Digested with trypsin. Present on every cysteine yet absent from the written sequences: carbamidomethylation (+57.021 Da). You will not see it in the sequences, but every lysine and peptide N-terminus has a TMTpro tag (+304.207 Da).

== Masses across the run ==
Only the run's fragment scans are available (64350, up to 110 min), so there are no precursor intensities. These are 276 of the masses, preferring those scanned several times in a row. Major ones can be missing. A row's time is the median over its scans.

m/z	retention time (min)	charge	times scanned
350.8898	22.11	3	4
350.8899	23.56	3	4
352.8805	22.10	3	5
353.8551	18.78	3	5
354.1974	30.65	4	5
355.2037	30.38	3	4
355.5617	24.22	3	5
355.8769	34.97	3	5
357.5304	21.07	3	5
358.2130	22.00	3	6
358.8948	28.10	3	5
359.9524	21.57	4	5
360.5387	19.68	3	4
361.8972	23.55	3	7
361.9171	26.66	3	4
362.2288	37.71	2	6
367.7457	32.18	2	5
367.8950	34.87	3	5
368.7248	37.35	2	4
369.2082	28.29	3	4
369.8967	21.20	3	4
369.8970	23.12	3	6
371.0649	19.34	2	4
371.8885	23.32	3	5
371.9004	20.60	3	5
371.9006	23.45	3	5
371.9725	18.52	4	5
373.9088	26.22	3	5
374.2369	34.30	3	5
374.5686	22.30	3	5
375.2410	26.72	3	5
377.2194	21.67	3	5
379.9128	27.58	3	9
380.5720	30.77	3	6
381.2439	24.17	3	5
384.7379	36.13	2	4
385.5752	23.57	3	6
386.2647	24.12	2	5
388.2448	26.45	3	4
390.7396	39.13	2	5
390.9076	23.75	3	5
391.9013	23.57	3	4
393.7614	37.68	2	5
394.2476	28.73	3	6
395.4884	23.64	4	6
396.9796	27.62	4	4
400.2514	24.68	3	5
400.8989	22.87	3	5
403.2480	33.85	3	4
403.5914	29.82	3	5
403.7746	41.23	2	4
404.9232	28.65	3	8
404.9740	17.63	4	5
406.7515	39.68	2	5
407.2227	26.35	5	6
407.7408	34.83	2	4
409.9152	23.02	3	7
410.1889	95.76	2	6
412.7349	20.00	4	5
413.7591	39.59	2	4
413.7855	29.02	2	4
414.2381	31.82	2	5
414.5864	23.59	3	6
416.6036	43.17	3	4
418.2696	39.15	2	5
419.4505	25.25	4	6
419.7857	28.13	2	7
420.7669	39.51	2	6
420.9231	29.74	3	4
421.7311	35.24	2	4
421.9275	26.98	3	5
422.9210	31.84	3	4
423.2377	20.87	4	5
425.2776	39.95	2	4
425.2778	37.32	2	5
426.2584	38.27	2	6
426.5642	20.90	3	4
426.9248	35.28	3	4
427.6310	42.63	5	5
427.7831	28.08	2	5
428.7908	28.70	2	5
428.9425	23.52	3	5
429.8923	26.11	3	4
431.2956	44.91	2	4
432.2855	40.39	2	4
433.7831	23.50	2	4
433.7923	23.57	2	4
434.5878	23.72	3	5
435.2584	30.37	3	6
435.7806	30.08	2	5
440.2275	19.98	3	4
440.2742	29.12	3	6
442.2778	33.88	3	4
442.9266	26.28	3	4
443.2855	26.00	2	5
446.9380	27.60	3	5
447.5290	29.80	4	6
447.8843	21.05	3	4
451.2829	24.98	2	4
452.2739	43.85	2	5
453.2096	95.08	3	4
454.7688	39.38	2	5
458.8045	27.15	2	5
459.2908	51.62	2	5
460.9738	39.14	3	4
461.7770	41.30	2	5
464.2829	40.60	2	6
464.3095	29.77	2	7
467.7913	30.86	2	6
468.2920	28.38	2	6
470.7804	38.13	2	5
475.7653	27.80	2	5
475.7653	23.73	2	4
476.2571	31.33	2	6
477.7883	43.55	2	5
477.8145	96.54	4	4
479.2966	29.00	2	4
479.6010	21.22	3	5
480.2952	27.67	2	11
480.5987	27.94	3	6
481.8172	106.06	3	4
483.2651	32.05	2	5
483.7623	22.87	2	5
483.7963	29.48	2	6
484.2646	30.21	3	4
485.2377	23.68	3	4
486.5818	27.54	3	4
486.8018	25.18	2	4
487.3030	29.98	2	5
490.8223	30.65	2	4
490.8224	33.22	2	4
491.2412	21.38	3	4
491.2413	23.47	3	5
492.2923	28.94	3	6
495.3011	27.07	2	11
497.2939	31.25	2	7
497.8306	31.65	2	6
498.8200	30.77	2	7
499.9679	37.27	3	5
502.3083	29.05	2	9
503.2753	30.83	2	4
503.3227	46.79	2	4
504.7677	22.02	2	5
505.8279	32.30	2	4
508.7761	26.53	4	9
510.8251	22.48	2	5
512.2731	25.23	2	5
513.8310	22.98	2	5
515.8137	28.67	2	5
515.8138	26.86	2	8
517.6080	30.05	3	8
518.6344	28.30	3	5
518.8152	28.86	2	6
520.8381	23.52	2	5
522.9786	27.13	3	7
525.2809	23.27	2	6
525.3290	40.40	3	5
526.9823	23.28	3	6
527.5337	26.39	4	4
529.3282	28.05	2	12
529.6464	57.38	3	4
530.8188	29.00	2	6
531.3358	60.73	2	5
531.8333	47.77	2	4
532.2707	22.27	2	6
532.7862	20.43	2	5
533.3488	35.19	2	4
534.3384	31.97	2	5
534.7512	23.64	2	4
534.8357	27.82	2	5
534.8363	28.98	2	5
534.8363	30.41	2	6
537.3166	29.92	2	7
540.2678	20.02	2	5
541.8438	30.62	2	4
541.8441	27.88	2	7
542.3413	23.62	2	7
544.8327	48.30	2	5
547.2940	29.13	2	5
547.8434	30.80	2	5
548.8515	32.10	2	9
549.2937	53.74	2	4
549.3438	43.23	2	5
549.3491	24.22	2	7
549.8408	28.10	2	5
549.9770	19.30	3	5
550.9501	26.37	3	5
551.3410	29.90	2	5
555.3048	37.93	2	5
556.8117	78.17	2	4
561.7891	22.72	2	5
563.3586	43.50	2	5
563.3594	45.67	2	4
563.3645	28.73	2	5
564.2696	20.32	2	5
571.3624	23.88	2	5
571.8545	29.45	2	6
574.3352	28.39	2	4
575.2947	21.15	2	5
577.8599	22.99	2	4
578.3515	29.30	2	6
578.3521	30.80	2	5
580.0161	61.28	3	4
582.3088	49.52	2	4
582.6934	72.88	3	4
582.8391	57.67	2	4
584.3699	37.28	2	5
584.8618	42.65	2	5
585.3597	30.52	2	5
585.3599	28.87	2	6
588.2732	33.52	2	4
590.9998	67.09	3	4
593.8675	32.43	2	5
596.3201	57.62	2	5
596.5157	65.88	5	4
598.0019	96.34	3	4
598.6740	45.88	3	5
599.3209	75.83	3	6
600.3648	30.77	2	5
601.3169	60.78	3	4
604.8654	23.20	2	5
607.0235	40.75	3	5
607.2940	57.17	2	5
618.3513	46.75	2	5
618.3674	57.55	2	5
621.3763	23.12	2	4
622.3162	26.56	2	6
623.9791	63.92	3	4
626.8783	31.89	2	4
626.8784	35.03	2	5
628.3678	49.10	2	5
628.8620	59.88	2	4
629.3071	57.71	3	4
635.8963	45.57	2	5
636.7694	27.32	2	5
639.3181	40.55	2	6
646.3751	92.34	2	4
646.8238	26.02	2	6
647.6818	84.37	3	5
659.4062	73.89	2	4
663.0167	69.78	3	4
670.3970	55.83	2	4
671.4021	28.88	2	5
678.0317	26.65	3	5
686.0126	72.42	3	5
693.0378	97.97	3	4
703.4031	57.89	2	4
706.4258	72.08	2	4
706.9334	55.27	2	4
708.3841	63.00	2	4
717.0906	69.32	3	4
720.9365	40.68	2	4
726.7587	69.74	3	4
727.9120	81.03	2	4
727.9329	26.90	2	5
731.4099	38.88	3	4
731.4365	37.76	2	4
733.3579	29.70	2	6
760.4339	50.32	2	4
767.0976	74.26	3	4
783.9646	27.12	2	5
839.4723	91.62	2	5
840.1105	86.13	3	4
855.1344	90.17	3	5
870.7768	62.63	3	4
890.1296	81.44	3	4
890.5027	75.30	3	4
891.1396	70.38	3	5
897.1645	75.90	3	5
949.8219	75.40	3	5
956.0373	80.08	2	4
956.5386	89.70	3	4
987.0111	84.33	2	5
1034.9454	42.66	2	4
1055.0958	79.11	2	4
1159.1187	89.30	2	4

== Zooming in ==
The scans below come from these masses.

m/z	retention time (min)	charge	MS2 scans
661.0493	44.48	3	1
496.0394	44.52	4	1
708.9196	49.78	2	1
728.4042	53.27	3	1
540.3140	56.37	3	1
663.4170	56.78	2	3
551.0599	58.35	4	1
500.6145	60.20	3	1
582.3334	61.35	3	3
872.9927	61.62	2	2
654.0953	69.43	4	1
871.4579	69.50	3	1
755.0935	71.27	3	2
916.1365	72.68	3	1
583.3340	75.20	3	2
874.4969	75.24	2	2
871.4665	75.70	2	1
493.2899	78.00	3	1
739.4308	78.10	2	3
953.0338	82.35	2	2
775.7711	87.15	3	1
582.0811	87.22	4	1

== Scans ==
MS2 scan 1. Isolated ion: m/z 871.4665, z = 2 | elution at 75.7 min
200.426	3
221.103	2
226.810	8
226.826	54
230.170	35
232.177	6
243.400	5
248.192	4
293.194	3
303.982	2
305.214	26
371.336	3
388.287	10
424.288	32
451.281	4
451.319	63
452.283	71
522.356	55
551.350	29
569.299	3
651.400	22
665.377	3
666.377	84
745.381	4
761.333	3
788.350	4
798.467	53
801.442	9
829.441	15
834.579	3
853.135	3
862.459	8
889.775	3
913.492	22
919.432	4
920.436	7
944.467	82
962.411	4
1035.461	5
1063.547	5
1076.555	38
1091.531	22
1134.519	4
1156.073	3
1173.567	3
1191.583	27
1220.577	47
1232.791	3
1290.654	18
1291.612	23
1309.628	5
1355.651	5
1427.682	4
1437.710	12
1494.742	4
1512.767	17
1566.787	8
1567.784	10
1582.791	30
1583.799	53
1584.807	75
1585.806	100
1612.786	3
Assigned peaks: y1 +K = 451.319, y2 +A = 522.356, y3 +E = 651.400, y4 +F = 798.467, y5 +D = 913.492, y6 +Y = 1076.555, y7 +D = 1191.583, y8 +V = 1290.654, b1 +F = 452.283, b2 +V = 551.350, b3 +D = 666.377, b4 +Y = 829.441, b5 +D = 944.467, b6 +F = 1091.531, b7 +E = 1220.577, b8 +A = 1291.612, y7-H2O = 1173.567, a1 = 424.288, a4 = 801.442, a6 = 1063.547, precursor-H2O^2 = 862.459, tag ion = 305.214
What it could be: {"FVDYDFEAK": "firm"}

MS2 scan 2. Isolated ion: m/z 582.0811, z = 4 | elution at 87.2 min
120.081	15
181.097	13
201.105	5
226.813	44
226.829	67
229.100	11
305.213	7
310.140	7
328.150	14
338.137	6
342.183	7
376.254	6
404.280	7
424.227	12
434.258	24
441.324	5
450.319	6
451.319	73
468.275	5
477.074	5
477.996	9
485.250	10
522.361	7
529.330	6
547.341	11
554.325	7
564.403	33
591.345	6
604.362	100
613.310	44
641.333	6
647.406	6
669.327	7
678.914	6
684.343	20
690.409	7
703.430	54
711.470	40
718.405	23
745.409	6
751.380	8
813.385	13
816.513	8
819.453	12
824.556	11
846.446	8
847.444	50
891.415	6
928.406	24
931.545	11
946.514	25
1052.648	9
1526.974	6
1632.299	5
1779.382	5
Assigned peaks: y1 +K = 451.319, y2 +L = 564.403, y3 +F = 711.470, y4 +I = 824.556, y6 +PM = 1052.648, y7^2 +E = 591.345, b1 +E = 434.258, b2 +L = 547.341, b3 +G = 604.362, b4 +N = 718.405, b5 +E = 847.444, b6 +V = 946.514, b2-H2O = 529.330, a4 = 690.409, a5 = 819.453, int(PM-CO) = 201.105, int(PM) = 229.100, int(PTE-H2O) = 310.140, int(PTE) = 328.150, int(PMI) = 342.183, int(PTEPMI) = 669.327, F immonium = 120.081, tag ion = 305.213
What it could be: {"ELGNEVPTEPMIFLK": "firm"}
Probably co-isolated: AIDVLDEAGAYFR, 3+, precursor 581.98. Ions: y3 = 485.250, y5 = 613.310, y6 = 684.343, b4 = 703.430, y7 = 813.385, b5 = 816.513, b6 = 931.545

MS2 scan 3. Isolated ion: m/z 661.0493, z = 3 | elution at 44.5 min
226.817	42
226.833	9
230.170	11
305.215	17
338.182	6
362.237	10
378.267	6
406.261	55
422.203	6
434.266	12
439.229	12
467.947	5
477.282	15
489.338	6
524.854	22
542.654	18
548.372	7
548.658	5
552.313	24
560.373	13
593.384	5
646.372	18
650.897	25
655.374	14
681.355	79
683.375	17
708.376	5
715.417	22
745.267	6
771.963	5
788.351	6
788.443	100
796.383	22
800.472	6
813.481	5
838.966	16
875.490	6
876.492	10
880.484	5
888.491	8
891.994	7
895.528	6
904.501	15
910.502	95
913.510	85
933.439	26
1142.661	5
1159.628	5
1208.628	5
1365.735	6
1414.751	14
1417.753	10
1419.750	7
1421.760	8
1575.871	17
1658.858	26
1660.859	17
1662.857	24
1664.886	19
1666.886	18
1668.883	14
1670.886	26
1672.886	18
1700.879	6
Assigned peaks: y2 +YR = 338.182, y3 +T = 439.229, y4 +I = 552.313, y5 +E = 681.355, y6 +D = 796.383, y7 +H = 933.439, y8 +K = 1365.735, y8^2 = 683.375, y10 +PI = 1575.871, y10^2 = 788.443, b1 +T = 406.261, b4^2 +PIK = 524.854, b5^2 +H = 593.384, b6^2 +D = 650.897, b7^2 +E = 715.417, b8^2 +I = 771.963, y3-NH3 = 422.203, b9-H2O^2 = 813.481, a1 = 378.267, precursor-NH3^3 = 655.374, int(PIKHD) = 895.528, tag ion = 305.215
What it could be: {"TPIKHDEITYR": "firm"}

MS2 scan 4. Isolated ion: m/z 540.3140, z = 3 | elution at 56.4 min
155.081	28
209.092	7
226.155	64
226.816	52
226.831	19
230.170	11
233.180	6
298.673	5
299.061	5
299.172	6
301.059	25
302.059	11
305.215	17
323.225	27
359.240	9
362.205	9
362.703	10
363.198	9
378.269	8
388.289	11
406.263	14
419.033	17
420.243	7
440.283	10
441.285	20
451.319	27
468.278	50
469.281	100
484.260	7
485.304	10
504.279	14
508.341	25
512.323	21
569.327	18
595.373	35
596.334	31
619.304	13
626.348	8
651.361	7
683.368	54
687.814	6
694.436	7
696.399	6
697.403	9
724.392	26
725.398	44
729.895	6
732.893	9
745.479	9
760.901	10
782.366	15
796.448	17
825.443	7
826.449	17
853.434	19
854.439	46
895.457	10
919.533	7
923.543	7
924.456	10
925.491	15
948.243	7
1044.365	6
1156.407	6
Assigned peaks: y1 +K = 451.319, y2 +G = 508.341, y3 +S = 595.373, y4 +V = 694.436, b1 +T = 406.263, b2 +Y = 569.327, b3 +N = 683.368, b4 +I = 796.448, b5 +E = 925.491, y6-NH3 = 919.533, a1 = 378.269, tag ion = 305.215
What it could be: {"TYNIEVSGK": "firm"}

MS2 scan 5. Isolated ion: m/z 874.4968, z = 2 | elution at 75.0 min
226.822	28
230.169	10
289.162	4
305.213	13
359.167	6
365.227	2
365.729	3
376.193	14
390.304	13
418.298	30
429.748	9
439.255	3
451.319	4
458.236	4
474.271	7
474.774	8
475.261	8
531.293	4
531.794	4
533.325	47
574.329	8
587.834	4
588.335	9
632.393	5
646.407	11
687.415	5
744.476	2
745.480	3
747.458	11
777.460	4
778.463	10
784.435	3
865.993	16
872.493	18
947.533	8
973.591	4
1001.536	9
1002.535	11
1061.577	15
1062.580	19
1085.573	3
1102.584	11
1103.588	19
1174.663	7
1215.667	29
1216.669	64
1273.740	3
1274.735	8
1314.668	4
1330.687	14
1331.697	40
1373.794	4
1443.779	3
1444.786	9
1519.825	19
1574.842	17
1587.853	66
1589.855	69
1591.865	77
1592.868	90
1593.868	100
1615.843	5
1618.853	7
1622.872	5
Assigned peaks: y3 +GGR = 289.162, y4 +S = 376.193, y5 +V = 475.261, y6 +V = 574.329, y7 +I = 687.415, y9 +AN = 872.493, y10 +E = 1001.536, y11 +T = 1102.584, y12 +L = 1215.667, y13 +D = 1330.687, b1 +L = 418.298, b2 +D = 533.325, b3 +L = 646.407, b4 +T = 747.458, b6 +EA = 947.533, b7 +N = 1061.577, b8 +I = 1174.663, b9 +V = 1273.740, y4-NH3 = 359.167, y5-NH3 = 458.236, y8-NH3 = 784.435, a1 = 390.304, tag ion = 305.213, y10 13C = 1002.535, b7 13C = 1062.580
What it could be: {"LDLTEANIVVSGGR": "firm"}

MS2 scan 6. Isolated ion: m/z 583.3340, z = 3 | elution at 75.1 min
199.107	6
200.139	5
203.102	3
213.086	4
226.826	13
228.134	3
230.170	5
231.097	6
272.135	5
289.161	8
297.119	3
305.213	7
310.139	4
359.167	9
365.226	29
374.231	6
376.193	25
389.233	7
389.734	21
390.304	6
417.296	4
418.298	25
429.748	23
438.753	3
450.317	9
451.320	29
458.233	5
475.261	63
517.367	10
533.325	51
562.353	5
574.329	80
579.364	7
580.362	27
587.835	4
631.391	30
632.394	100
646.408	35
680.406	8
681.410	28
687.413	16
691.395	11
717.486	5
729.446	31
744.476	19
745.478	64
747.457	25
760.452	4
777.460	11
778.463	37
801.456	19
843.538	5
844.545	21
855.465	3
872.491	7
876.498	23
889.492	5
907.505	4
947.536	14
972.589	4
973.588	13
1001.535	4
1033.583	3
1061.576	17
The same neutral mass as scan 5, in a different charge state and at about the same time. Shared peaks include scan 5's b7, y3, y4, y5, y6, y7, y9 and y10.
Assigned peaks: y3 +GGR = 289.161, y4 +S = 376.193, y5 +V = 475.261, y6 +V = 574.329, y7 +I = 687.413, y8 +N = 801.456, y9 +A = 872.491, y10 +E = 1001.535, b1 +L = 418.298, b2 +D = 533.325, b3 +L = 646.408, b4 +T = 747.457, b5 +E = 876.498, b6 +A = 947.536, b7 +N = 1061.576, y3-NH3 = 272.135, y4-NH3 = 359.167, y5-NH3 = 458.233, y9-NH3 = 855.465, b4-H2O = 729.446, a1 = 390.304, a7 = 1033.583, int(NI-CO) = 200.139, int(TE-CO) = 203.102, int(TE-H2O) = 213.086, int(NI) = 228.134, int(TE) = 231.097, tag ion = 305.213
What it could be: {"LDLTEANIVVSGGR": "firm"}

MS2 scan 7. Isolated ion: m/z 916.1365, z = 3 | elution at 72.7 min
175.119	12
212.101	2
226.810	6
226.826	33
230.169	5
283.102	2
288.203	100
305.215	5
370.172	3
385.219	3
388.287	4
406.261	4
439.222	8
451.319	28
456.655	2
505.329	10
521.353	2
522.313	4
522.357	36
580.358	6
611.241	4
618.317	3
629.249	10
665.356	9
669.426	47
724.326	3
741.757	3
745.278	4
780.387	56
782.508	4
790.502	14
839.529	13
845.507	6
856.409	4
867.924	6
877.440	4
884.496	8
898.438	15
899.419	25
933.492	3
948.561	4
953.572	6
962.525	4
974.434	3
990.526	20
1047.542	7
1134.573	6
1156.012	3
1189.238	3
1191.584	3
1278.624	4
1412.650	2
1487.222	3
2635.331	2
Assigned peaks: y1 +K = 451.319, y2 +A = 522.357, y3 +F = 669.426, y4 +L = 782.508, y5 +G = 839.529, y6 +N = 953.572, b1 +T = 406.261, b2 +V = 505.329, b3 +C = 665.356, b4 +D = 780.387, b5 +P = 877.440, b6 +L = 990.526, b7 +G = 1047.542, b8 +S = 1134.573, b9 +G = 1191.584, b10 +S = 1278.624, a6 = 962.525, tag ion = 305.215
What it could be: {"TVCDPLGSGSANNSENGLFAK": "firm"}

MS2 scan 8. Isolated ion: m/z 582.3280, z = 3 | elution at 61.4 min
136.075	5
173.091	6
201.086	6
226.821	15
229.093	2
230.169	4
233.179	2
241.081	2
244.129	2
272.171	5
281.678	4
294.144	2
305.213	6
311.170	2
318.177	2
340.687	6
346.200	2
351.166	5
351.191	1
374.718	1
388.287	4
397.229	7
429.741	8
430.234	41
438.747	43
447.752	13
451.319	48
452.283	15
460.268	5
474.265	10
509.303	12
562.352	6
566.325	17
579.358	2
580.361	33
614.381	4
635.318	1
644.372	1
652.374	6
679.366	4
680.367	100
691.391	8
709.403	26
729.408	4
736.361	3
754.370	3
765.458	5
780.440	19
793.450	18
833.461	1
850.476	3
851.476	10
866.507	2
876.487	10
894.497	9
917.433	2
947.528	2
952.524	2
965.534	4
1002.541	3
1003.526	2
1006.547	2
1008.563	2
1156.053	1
Assigned peaks: y1 +K = 451.319, y2 +E = 580.361, y3 +E = 709.403, y4 +A = 780.440, y5 +A = 851.476, y6 +T = 952.524, b1 +F = 452.283, b2 +G = 509.303, b3 +G = 566.325, b4 +N = 680.367, b5 +L = 793.450, b6 +T = 894.497, b7 +A = 965.534, y2-H2O = 562.352, y2-H2O^2 = 281.678, y3-H2O = 691.391, y3-H2O^2 = 346.200, y5-H2O = 833.461, b6-H2O = 876.487, b7-H2O = 947.528, a4 = 652.374, a5 = 765.458, a6 = 866.507, int(TA) = 173.091, int(AE) = 201.086, int(GGN) = 229.093, int(TAA) = 244.129, tag ion = 305.213
What it could be: {"FGGNLTAAEEK": "firm"}

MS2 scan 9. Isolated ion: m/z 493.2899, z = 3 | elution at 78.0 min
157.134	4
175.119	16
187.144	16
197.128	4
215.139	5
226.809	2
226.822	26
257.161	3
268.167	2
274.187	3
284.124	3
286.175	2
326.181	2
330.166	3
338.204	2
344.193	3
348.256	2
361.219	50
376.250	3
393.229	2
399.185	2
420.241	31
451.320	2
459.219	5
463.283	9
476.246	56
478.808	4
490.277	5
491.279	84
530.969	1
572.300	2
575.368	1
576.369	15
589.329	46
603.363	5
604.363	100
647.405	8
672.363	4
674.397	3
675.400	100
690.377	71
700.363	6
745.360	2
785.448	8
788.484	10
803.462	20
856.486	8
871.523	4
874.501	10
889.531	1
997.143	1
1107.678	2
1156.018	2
Assigned peaks: y1 +R = 175.119, y2 +V = 274.187, y3 +S = 361.219, y4 +D = 476.246, y5 +L = 589.329, y6 +T = 690.377, y7 +L = 803.462, y8 +A = 874.501, b1 +D = 420.241, b2 +A = 491.279, b3 +L = 604.363, b4 +A = 675.400, b5 +L = 788.484, b6 +T = 889.531, y2-NH3 = 257.161, y3-NH3 = 344.193, y4-NH3 = 459.219, y5-NH3 = 572.300, y6-H2O = 672.363, y7-H2O = 785.448, y7-H2O^2 = 393.229, y8-H2O = 856.486, b6-H2O = 871.523, a2 = 463.283, a3 = 576.369, a4 = 647.405, int(LT-CO) = 187.144, int(LT-H2O) = 197.128, int(LT) = 215.139, int(ALT-H2O) = 268.167, int(ALT) = 286.175, int(TLD) = 330.166
What it could be: {"DALALTLDSVR": "firm"}

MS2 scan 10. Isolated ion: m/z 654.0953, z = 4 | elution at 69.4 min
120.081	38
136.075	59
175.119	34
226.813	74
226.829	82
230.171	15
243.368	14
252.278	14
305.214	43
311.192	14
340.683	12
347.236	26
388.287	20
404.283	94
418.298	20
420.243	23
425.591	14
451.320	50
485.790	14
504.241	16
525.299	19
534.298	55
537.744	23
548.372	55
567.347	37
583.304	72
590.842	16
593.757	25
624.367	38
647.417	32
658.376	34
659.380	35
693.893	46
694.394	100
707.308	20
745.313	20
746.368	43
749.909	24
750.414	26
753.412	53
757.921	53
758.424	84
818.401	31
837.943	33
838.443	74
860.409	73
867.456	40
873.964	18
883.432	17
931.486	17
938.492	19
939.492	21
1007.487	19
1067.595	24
Assigned peaks: y1 +R = 175.119, y11^2 = 658.376, y12^2 +A = 693.893, y13^2 +Q = 757.921, y14^2 +C = 837.943, b1 +V = 404.283, b2 +Y = 567.347, b3 +G = 624.367, b4 +E = 753.412, b5 +N = 867.456, b6 +A = 938.492, F immonium = 120.081, Y immonium = 136.075, tag ion = 305.214, y12^2 13C = 694.394, y13^2 13C = 758.424, y14^2 13C = 838.443, b6 13C = 939.492
What it could be: {"VYGENACQALFQSRPEAIVR at M+1": "firm"}

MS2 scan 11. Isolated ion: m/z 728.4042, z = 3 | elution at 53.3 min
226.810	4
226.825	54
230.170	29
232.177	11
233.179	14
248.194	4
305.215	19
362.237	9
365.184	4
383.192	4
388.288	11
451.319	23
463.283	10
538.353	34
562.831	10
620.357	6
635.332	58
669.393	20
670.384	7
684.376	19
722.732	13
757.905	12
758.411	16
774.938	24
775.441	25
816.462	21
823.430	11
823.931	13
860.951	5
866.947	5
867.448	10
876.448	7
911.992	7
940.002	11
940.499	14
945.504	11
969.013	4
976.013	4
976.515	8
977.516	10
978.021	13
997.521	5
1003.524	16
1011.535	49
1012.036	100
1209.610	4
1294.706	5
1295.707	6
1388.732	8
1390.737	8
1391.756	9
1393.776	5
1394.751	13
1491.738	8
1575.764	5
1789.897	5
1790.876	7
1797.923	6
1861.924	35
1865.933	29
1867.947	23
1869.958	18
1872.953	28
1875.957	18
Assigned peaks: y1 +K = 451.319, y2 +S = 538.353, y3 +M = 669.393, y4 +F = 816.462, y5 +E = 945.504, y8^2 +GKN = 774.938, b1 +G = 362.237, b2 +T = 463.283, b4 +GD = 635.332, b6^2 +GK = 562.831, b8^2 +NE = 684.376, b9^2 +F = 757.905, b10^2 +M = 823.430, b11^2 +S = 866.947, y9-NH3^2 = 823.931, precursor-NH3^3 = 722.732, tag ion = 305.215, b9^2 13C = 758.411, y8^2 13C = 775.441, b11^2 13C = 867.448
What it could be: {"GTGDGKNEFMSK": "firm"}

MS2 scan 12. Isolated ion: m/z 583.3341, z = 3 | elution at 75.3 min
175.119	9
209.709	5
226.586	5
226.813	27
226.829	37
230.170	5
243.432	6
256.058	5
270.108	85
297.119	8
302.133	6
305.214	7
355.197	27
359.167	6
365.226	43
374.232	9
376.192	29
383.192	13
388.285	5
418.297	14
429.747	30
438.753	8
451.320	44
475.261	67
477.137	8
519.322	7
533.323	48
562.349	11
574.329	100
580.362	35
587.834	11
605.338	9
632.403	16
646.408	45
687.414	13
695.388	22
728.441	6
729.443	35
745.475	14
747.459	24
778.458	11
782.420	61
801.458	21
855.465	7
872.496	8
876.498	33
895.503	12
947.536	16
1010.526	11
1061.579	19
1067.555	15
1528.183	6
The same precursor as scan 6 and at about the same time. The peaks in common include that scan's b6, b7, y4, y5, y6, y7, y8 and y9.
Assigned peaks: y1 +R = 175.119, y4 +SGG = 376.192, y5 +V = 475.261, y6 +V = 574.329, y7 +I = 687.414, y8 +N = 801.458, y9 +A = 872.496, b1 +L = 418.297, b2 +D = 533.323, b3 +L = 646.408, b4 +T = 747.459, b5 +E = 876.498, b6 +A = 947.536, b7 +N = 1061.579, y4-NH3 = 359.167, y9-NH3 = 855.465, b4-H2O = 729.443, int(TEA) = 302.133, tag ion = 305.214
What it could be: {"LDLTEANIVVSGGR": "firm"}

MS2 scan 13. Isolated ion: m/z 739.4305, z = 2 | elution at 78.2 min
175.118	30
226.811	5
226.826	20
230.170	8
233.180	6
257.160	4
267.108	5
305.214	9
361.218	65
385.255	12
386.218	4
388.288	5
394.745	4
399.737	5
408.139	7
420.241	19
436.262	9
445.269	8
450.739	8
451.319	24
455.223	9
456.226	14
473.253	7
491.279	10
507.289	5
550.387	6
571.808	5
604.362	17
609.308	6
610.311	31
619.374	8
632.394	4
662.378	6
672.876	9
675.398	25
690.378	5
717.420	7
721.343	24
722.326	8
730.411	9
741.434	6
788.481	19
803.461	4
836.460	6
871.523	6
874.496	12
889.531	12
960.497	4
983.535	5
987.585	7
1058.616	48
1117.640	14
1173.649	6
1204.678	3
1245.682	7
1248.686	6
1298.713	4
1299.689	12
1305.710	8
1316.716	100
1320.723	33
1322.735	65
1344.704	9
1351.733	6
The same neutral mass as scan 9, at another charge and at about the same time. Recurring here: that scan's b4, b5, b6, y1, y3, y6, y7 and y8.
Assigned peaks: y1 +R = 175.118, y3 +SV = 361.218, y6 +TLD = 690.378, y7 +L = 803.461, y8 +A = 874.496, y9 +L = 987.585, y10 +A = 1058.616, b1 +D = 420.241, b2 +A = 491.279, b3 +L = 604.362, b4 +A = 675.398, b5 +L = 788.481, b6 +T = 889.531, b8 +LD = 1117.640, b9 +S = 1204.678, y2-NH3 = 257.160, b6-H2O = 871.523, tag ion = 305.214
What it could be: {"DALALTLDSVR": "firm"}

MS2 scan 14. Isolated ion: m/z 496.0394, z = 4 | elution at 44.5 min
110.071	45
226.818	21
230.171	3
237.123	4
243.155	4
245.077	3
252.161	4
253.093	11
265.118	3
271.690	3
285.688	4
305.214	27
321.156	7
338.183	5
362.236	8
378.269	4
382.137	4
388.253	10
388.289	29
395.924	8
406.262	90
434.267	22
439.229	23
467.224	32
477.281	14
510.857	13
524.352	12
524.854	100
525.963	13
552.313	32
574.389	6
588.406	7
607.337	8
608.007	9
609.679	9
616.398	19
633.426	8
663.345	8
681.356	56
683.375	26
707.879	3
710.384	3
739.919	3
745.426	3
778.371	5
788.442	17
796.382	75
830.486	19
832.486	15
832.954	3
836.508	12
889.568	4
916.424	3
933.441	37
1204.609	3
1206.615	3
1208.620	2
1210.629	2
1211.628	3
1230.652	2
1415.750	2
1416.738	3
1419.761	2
The same neutral mass as scan 3, in a different charge state and at about the same time. The peaks in common include scan 3's y2, y3, y4, y5, y6, y7, y8^2 and y10^2.
Assigned peaks: y2 +YR = 338.183, y3 +T = 439.229, y4 +I = 552.313, y5 +E = 681.356, y6 +D = 796.382, y7 +H = 933.441, y7^2 = 467.224, y8^2 +K = 683.375, y9^2 +I = 739.919, y10^2 +P = 788.442, y10^3 = 525.963, b1 +T = 406.262, b3 +PI = 616.398, b4^2 +K = 524.854, b5^3 +H = 395.924, b6^3 +D = 434.267, b7^3 +E = 477.281, y2-NH3 = 321.156, y5-H2O = 663.345, y6-H2O = 778.371, a1 = 378.269, a3 = 588.406, int(TY-CO) = 237.123, int(DE) = 245.077, int(HD) = 253.093, int(TY) = 265.118, int(HDE) = 382.137, H immonium = 110.071, tag ion = 305.214
What it could be: {"TPIKHDEITYR": "firm"}

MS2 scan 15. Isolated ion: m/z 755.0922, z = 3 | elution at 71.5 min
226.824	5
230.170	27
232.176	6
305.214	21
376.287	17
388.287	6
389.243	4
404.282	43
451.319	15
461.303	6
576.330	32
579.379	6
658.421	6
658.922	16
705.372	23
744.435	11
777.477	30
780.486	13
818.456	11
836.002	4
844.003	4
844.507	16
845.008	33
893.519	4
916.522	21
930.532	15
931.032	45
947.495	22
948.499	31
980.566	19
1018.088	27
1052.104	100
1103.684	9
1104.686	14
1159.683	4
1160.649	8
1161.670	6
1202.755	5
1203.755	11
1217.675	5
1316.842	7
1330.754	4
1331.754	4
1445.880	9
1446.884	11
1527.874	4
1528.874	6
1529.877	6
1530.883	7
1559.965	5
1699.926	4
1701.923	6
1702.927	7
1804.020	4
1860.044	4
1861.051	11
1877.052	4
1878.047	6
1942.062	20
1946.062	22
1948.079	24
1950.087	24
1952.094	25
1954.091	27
Assigned peaks: no ion series assigned
What it could be: unknown

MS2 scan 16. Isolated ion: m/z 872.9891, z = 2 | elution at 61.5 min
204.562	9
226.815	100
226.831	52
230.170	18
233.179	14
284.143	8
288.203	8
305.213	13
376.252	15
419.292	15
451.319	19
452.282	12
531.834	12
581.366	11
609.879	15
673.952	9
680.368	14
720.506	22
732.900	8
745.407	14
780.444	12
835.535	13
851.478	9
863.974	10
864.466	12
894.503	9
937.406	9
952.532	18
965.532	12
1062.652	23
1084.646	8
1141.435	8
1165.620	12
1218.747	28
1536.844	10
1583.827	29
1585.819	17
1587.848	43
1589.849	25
Same neutral mass as scan 8, in a different charge state and at about the same time. Shared peaks include scan 8's b1, b4, b6, b7, y1, y4, y5 and y6.
Assigned peaks: y1 +K = 451.319, y4 +AEE = 780.444, y5 +A = 851.478, y6 +T = 952.532, b1 +F = 452.282, b4 +GGN = 680.368, b6 +LT = 894.503, b7 +A = 965.532, b9 +AE = 1165.620, precursor-H2O^2 = 863.974, precursor-NH3^2 = 864.466, tag ion = 305.213
What it could be: {"FGGNLTAAEEK": "firm"}

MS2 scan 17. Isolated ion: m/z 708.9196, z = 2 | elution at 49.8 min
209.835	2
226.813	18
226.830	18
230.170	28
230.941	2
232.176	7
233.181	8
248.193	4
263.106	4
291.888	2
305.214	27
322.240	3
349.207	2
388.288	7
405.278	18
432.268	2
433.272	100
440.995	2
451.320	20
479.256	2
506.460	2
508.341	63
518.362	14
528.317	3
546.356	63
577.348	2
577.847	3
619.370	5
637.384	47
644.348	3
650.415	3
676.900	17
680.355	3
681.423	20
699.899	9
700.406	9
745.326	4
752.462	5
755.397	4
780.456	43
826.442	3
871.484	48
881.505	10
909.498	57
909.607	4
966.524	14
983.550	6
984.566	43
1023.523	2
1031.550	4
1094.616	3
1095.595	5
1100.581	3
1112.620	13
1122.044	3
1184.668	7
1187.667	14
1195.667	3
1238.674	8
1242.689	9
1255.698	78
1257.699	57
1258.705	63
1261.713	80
Assigned peaks: y1 +K = 451.320, y2 +G = 508.341, y3 +E = 637.384, y5 +YA = 871.484, y6 +L = 984.566, b1 +Q = 433.272, b2 +L = 546.356, b4 +YA = 780.456, b5 +E = 909.498, b6 +G = 966.524, y3-H2O = 619.370, a1 = 405.278, a2 = 518.362, a3 = 681.423, a4 = 752.462, a5 = 881.505, precursor-NH3^2 = 700.406, tag ion = 305.214
What it could be: {"QLYAEGK": "good"}

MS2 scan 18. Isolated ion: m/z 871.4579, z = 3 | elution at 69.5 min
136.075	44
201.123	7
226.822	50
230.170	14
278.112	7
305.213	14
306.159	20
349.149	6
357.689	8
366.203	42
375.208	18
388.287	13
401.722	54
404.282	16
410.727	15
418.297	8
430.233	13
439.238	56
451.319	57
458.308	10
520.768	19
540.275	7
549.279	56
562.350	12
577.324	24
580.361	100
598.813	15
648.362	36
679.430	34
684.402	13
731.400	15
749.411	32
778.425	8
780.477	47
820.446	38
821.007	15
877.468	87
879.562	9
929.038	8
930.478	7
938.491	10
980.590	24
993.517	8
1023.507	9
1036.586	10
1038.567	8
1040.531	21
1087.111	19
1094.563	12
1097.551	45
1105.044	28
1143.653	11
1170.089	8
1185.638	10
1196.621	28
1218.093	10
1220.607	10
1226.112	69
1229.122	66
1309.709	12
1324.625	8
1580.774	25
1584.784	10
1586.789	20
Assigned peaks: y4 = 458.308, y6 +PE = 684.402, y16^2 = 930.478, y18^2 +GE = 1023.507, y19^2 +Y = 1105.044, b1 +V = 404.282, b6 = 938.491, b18^2 = 1170.089, y9-NH3 = 1038.567, y10-NH3 = 1185.638, y13-NH3^2 = 749.411, Y immonium = 136.075, tag ion = 305.213
What it could be: {"VYGENACQALFQSRPEAIVR": "good"}

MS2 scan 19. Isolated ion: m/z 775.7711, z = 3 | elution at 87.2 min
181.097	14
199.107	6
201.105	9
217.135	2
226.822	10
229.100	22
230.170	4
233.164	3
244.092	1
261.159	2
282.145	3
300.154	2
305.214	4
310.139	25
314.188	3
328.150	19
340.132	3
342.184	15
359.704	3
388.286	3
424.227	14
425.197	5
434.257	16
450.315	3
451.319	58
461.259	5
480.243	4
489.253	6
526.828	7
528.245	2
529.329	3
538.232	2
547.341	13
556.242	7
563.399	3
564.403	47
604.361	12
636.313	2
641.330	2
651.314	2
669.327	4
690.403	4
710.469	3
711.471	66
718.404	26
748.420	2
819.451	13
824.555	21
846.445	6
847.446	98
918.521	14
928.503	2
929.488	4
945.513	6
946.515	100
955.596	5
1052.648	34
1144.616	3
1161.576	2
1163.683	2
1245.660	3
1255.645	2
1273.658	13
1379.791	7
The same neutral mass as scan 2, in a different charge state and at about the same time. Shared peaks include that scan's b4, b5, b6, y1, y2, y3, y4 and y6.
Assigned peaks: y1 +K = 451.319, y2 +L = 564.403, y3 +F = 711.471, y4 +I = 824.555, y5 +M = 955.596, y6 +P = 1052.648, y6^2 = 526.828, y9 +PTE = 1379.791, y9^2 = 690.403, b1 +E = 434.257, b2 +L = 547.341, b3 +G = 604.361, b4 +N = 718.404, b5 +E = 847.446, b6 +V = 946.515, b8 +PT = 1144.616, b9 +E = 1273.658, y7-H2O = 1163.683, b2-H2O = 529.329, b6-H2O = 928.503, b6-NH3 = 929.488, b9-H2O = 1255.645, a5 = 819.451, a6 = 918.521, a9 = 1245.660, int(PT-H2O) = 181.097, int(PT) = 199.107, int(PM-CO) = 201.105, int(PM) = 229.100, int(IF-CO) = 233.164, int(NE) = 244.092, int(IF) = 261.159, int(PTE-H2O) = 310.139, int(PTE) = 328.150, int(PMI) = 342.184, int(PMIF) = 489.253, int(PTEPM) = 556.242, int(PTEPMI) = 669.327, tag ion = 305.214
What it could be: {"ELGNEVPTEPMIFLK": "firm"}

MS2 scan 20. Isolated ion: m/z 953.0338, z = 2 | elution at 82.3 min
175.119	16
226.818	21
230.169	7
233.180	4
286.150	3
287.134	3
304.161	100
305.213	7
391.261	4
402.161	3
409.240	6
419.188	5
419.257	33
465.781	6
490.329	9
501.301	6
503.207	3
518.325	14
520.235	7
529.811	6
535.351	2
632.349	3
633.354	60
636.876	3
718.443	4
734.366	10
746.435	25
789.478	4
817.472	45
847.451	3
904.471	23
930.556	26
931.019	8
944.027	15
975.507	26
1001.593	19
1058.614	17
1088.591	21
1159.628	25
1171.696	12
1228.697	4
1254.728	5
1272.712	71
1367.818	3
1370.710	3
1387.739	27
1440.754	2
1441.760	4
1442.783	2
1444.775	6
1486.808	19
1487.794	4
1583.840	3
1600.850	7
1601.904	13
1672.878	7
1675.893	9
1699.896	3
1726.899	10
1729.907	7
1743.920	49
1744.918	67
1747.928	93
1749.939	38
Assigned peaks: y1 +R = 175.119, y2 +E = 304.161, y3 +D = 419.188, y4 +T = 520.235, y6 +TI = 734.366, y7 +I = 847.451, y8 +G = 904.471, y9 +A = 975.507, y10 +L = 1088.591, y11 +A = 1159.628, y12 +L = 1272.712, y13 +D = 1387.739, y14 +V = 1486.808, b1 +N = 419.257, b2 +V = 518.325, b3 +D = 633.354, b4 +L = 746.435, b5 +A = 817.472, b6 +L = 930.556, b7 +A = 1001.593, b8 +G = 1058.614, b9 +I = 1171.696, b13 = 1601.904, y2-H2O = 286.150, y2-NH3 = 287.134, y3-NH3 = 402.161, y4-NH3 = 503.207, y13-NH3 = 1370.710, b2-NH3 = 501.301, b10-H2O = 1254.728, b11-H2O = 1367.818, a1 = 391.261, a2 = 490.329, a4 = 718.443, a5 = 789.478, precursor-H2O^2 = 944.027, tag ion = 305.213
What it could be: {"NVDLALAGITITDER": "firm"}

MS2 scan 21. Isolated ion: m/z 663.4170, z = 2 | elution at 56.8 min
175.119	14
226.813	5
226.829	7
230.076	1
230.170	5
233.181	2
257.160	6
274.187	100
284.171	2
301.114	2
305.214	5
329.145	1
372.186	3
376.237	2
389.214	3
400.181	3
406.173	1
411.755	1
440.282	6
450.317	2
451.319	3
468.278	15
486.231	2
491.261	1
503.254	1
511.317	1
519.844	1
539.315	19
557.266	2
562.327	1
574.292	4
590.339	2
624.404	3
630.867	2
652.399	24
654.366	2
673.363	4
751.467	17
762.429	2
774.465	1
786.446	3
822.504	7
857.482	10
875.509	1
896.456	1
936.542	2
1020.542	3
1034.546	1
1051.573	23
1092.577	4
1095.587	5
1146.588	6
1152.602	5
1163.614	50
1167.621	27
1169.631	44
Assigned peaks: y1 +K = 451.319, b3 +IDG = 590.339, b5 +IA = 774.465, b6 +T = 875.509, tag ion = 305.214
What it could be: {"IDGIATK": "speculative", "GEVATLK": "speculative", "AVDALTK": "speculative"}
Probably co-isolated: YAIVANDVR, 2+, precursor 662.88. Ions: y1 = 175.119, y2 = 274.187, y3 = 389.214, y4 = 503.254, b2 = 539.315, y5 = 574.292, b3 = 652.399, y6 = 673.363, b4 = 751.467, y7 = 786.446, b5 = 822.504, y8 = 857.482, b6 = 936.542, b7 = 1051.573

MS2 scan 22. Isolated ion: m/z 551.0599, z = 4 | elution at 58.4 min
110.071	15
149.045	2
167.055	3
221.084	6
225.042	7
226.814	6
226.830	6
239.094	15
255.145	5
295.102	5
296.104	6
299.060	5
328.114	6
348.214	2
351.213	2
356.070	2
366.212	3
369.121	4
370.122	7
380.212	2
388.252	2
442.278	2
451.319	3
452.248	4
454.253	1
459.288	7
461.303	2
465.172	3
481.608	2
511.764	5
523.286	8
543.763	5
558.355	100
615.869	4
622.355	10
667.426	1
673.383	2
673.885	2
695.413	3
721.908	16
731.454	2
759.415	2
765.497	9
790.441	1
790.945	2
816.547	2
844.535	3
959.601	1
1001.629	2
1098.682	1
Assigned peaks: y4 = 442.278, y7 +PIL = 765.497, y8^2 +R = 461.303, y10^2 +PP = 558.355, y11^2 +D = 615.869, y12^2 +D = 673.383, y13^2 +P = 721.908, y13^3 = 481.608, y14^2 +H = 790.441, b1 +M(ox) = 452.248, b2 +A = 523.286, b3 +V = 622.355, b4 +H = 759.415, b4^2 = 380.212, b7^2 +PDD = 543.763, y2-NH3 = 255.145, y9-NH3 = 1001.629, y10-NH3 = 1098.682, b2-CH4SO = 459.288, b4-CH4SO = 695.413, int(PDD) = 328.114, int(PPR) = 351.213, int(HPDD) = 465.172, H immonium = 110.071, y12^2 13C = 673.885, y14^2 13C = 790.945
What it could be: {"M(ox)AVHPDDPPRPILGLPR": "firm"}

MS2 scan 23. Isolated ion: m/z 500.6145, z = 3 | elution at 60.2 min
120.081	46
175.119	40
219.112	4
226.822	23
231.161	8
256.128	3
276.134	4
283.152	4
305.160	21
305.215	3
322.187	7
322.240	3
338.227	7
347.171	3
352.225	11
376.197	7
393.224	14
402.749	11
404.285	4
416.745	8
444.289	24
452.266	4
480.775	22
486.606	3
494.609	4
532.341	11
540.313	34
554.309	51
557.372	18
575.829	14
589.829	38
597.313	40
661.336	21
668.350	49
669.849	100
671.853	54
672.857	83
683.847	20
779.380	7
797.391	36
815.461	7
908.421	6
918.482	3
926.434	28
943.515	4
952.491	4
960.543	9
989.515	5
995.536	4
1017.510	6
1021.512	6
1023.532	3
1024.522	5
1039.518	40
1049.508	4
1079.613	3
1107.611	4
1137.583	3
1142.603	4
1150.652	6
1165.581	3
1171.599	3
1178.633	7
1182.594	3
Assigned peaks: y1 +R = 175.119, y2 +F = 322.187, y3 +A = 393.224, y5 +GF = 597.313, y6 +A = 668.350, y7 +E = 797.391, y8 +E = 926.434, y9 +L = 1039.518, b1^2 +R = 231.161, b3^2 +LE = 352.225, b4^2 +E = 416.745, b5^2 +A = 452.266, b6 +G = 960.543, b6^2 = 480.775, b7 +F = 1107.611, b7^2 = 554.309, b8^2 +A = 589.829, y2-NH3 = 305.160, y3-NH3 = 376.197, y7-H2O = 779.380, y8-H2O = 908.421, y9-H2O = 1021.512, b2-NH3 = 557.372, b4-NH3 = 815.461, b6-NH3 = 943.515, a7 = 1079.613, precursor-H2O^3 = 494.609, int(FA) = 219.112, int(AGF) = 276.134, int(AGFA) = 347.171, F immonium = 120.081, tag ion = 305.215
What it could be: {"RLEEAGFAFR": "firm"}

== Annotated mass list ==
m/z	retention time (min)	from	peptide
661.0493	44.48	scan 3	TPIKHDEITYR
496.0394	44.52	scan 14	TPIKHDEITYR
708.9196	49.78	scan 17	QLYAEGK
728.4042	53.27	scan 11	GTGDGKNEFMSK
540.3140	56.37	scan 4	TYNIEVSGK
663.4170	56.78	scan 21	IDGIATK (only a guess)
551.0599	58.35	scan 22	M(ox)AVHPDDPPRPILGLPR
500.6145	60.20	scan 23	RLEEAGFAFR
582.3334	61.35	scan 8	FGGNLTAAEEK
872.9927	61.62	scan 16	FGGNLTAAEEK
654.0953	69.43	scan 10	VYGENACQALFQSRPEAIVR at M+1
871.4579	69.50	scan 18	VYGENACQALFQSRPEAIVR
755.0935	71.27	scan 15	unassigned
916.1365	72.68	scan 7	TVCDPLGSGSANNSENGLFAK
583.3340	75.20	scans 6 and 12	LDLTEANIVVSGGR
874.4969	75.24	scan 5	LDLTEANIVVSGGR
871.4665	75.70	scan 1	FVDYDFEAK
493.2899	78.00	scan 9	DALALTLDSVR
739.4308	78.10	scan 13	DALALTLDSVR
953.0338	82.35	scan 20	NVDLALAGITITDER
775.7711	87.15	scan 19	ELGNEVPTEPMIFLK
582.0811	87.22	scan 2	ELGNEVPTEPMIFLK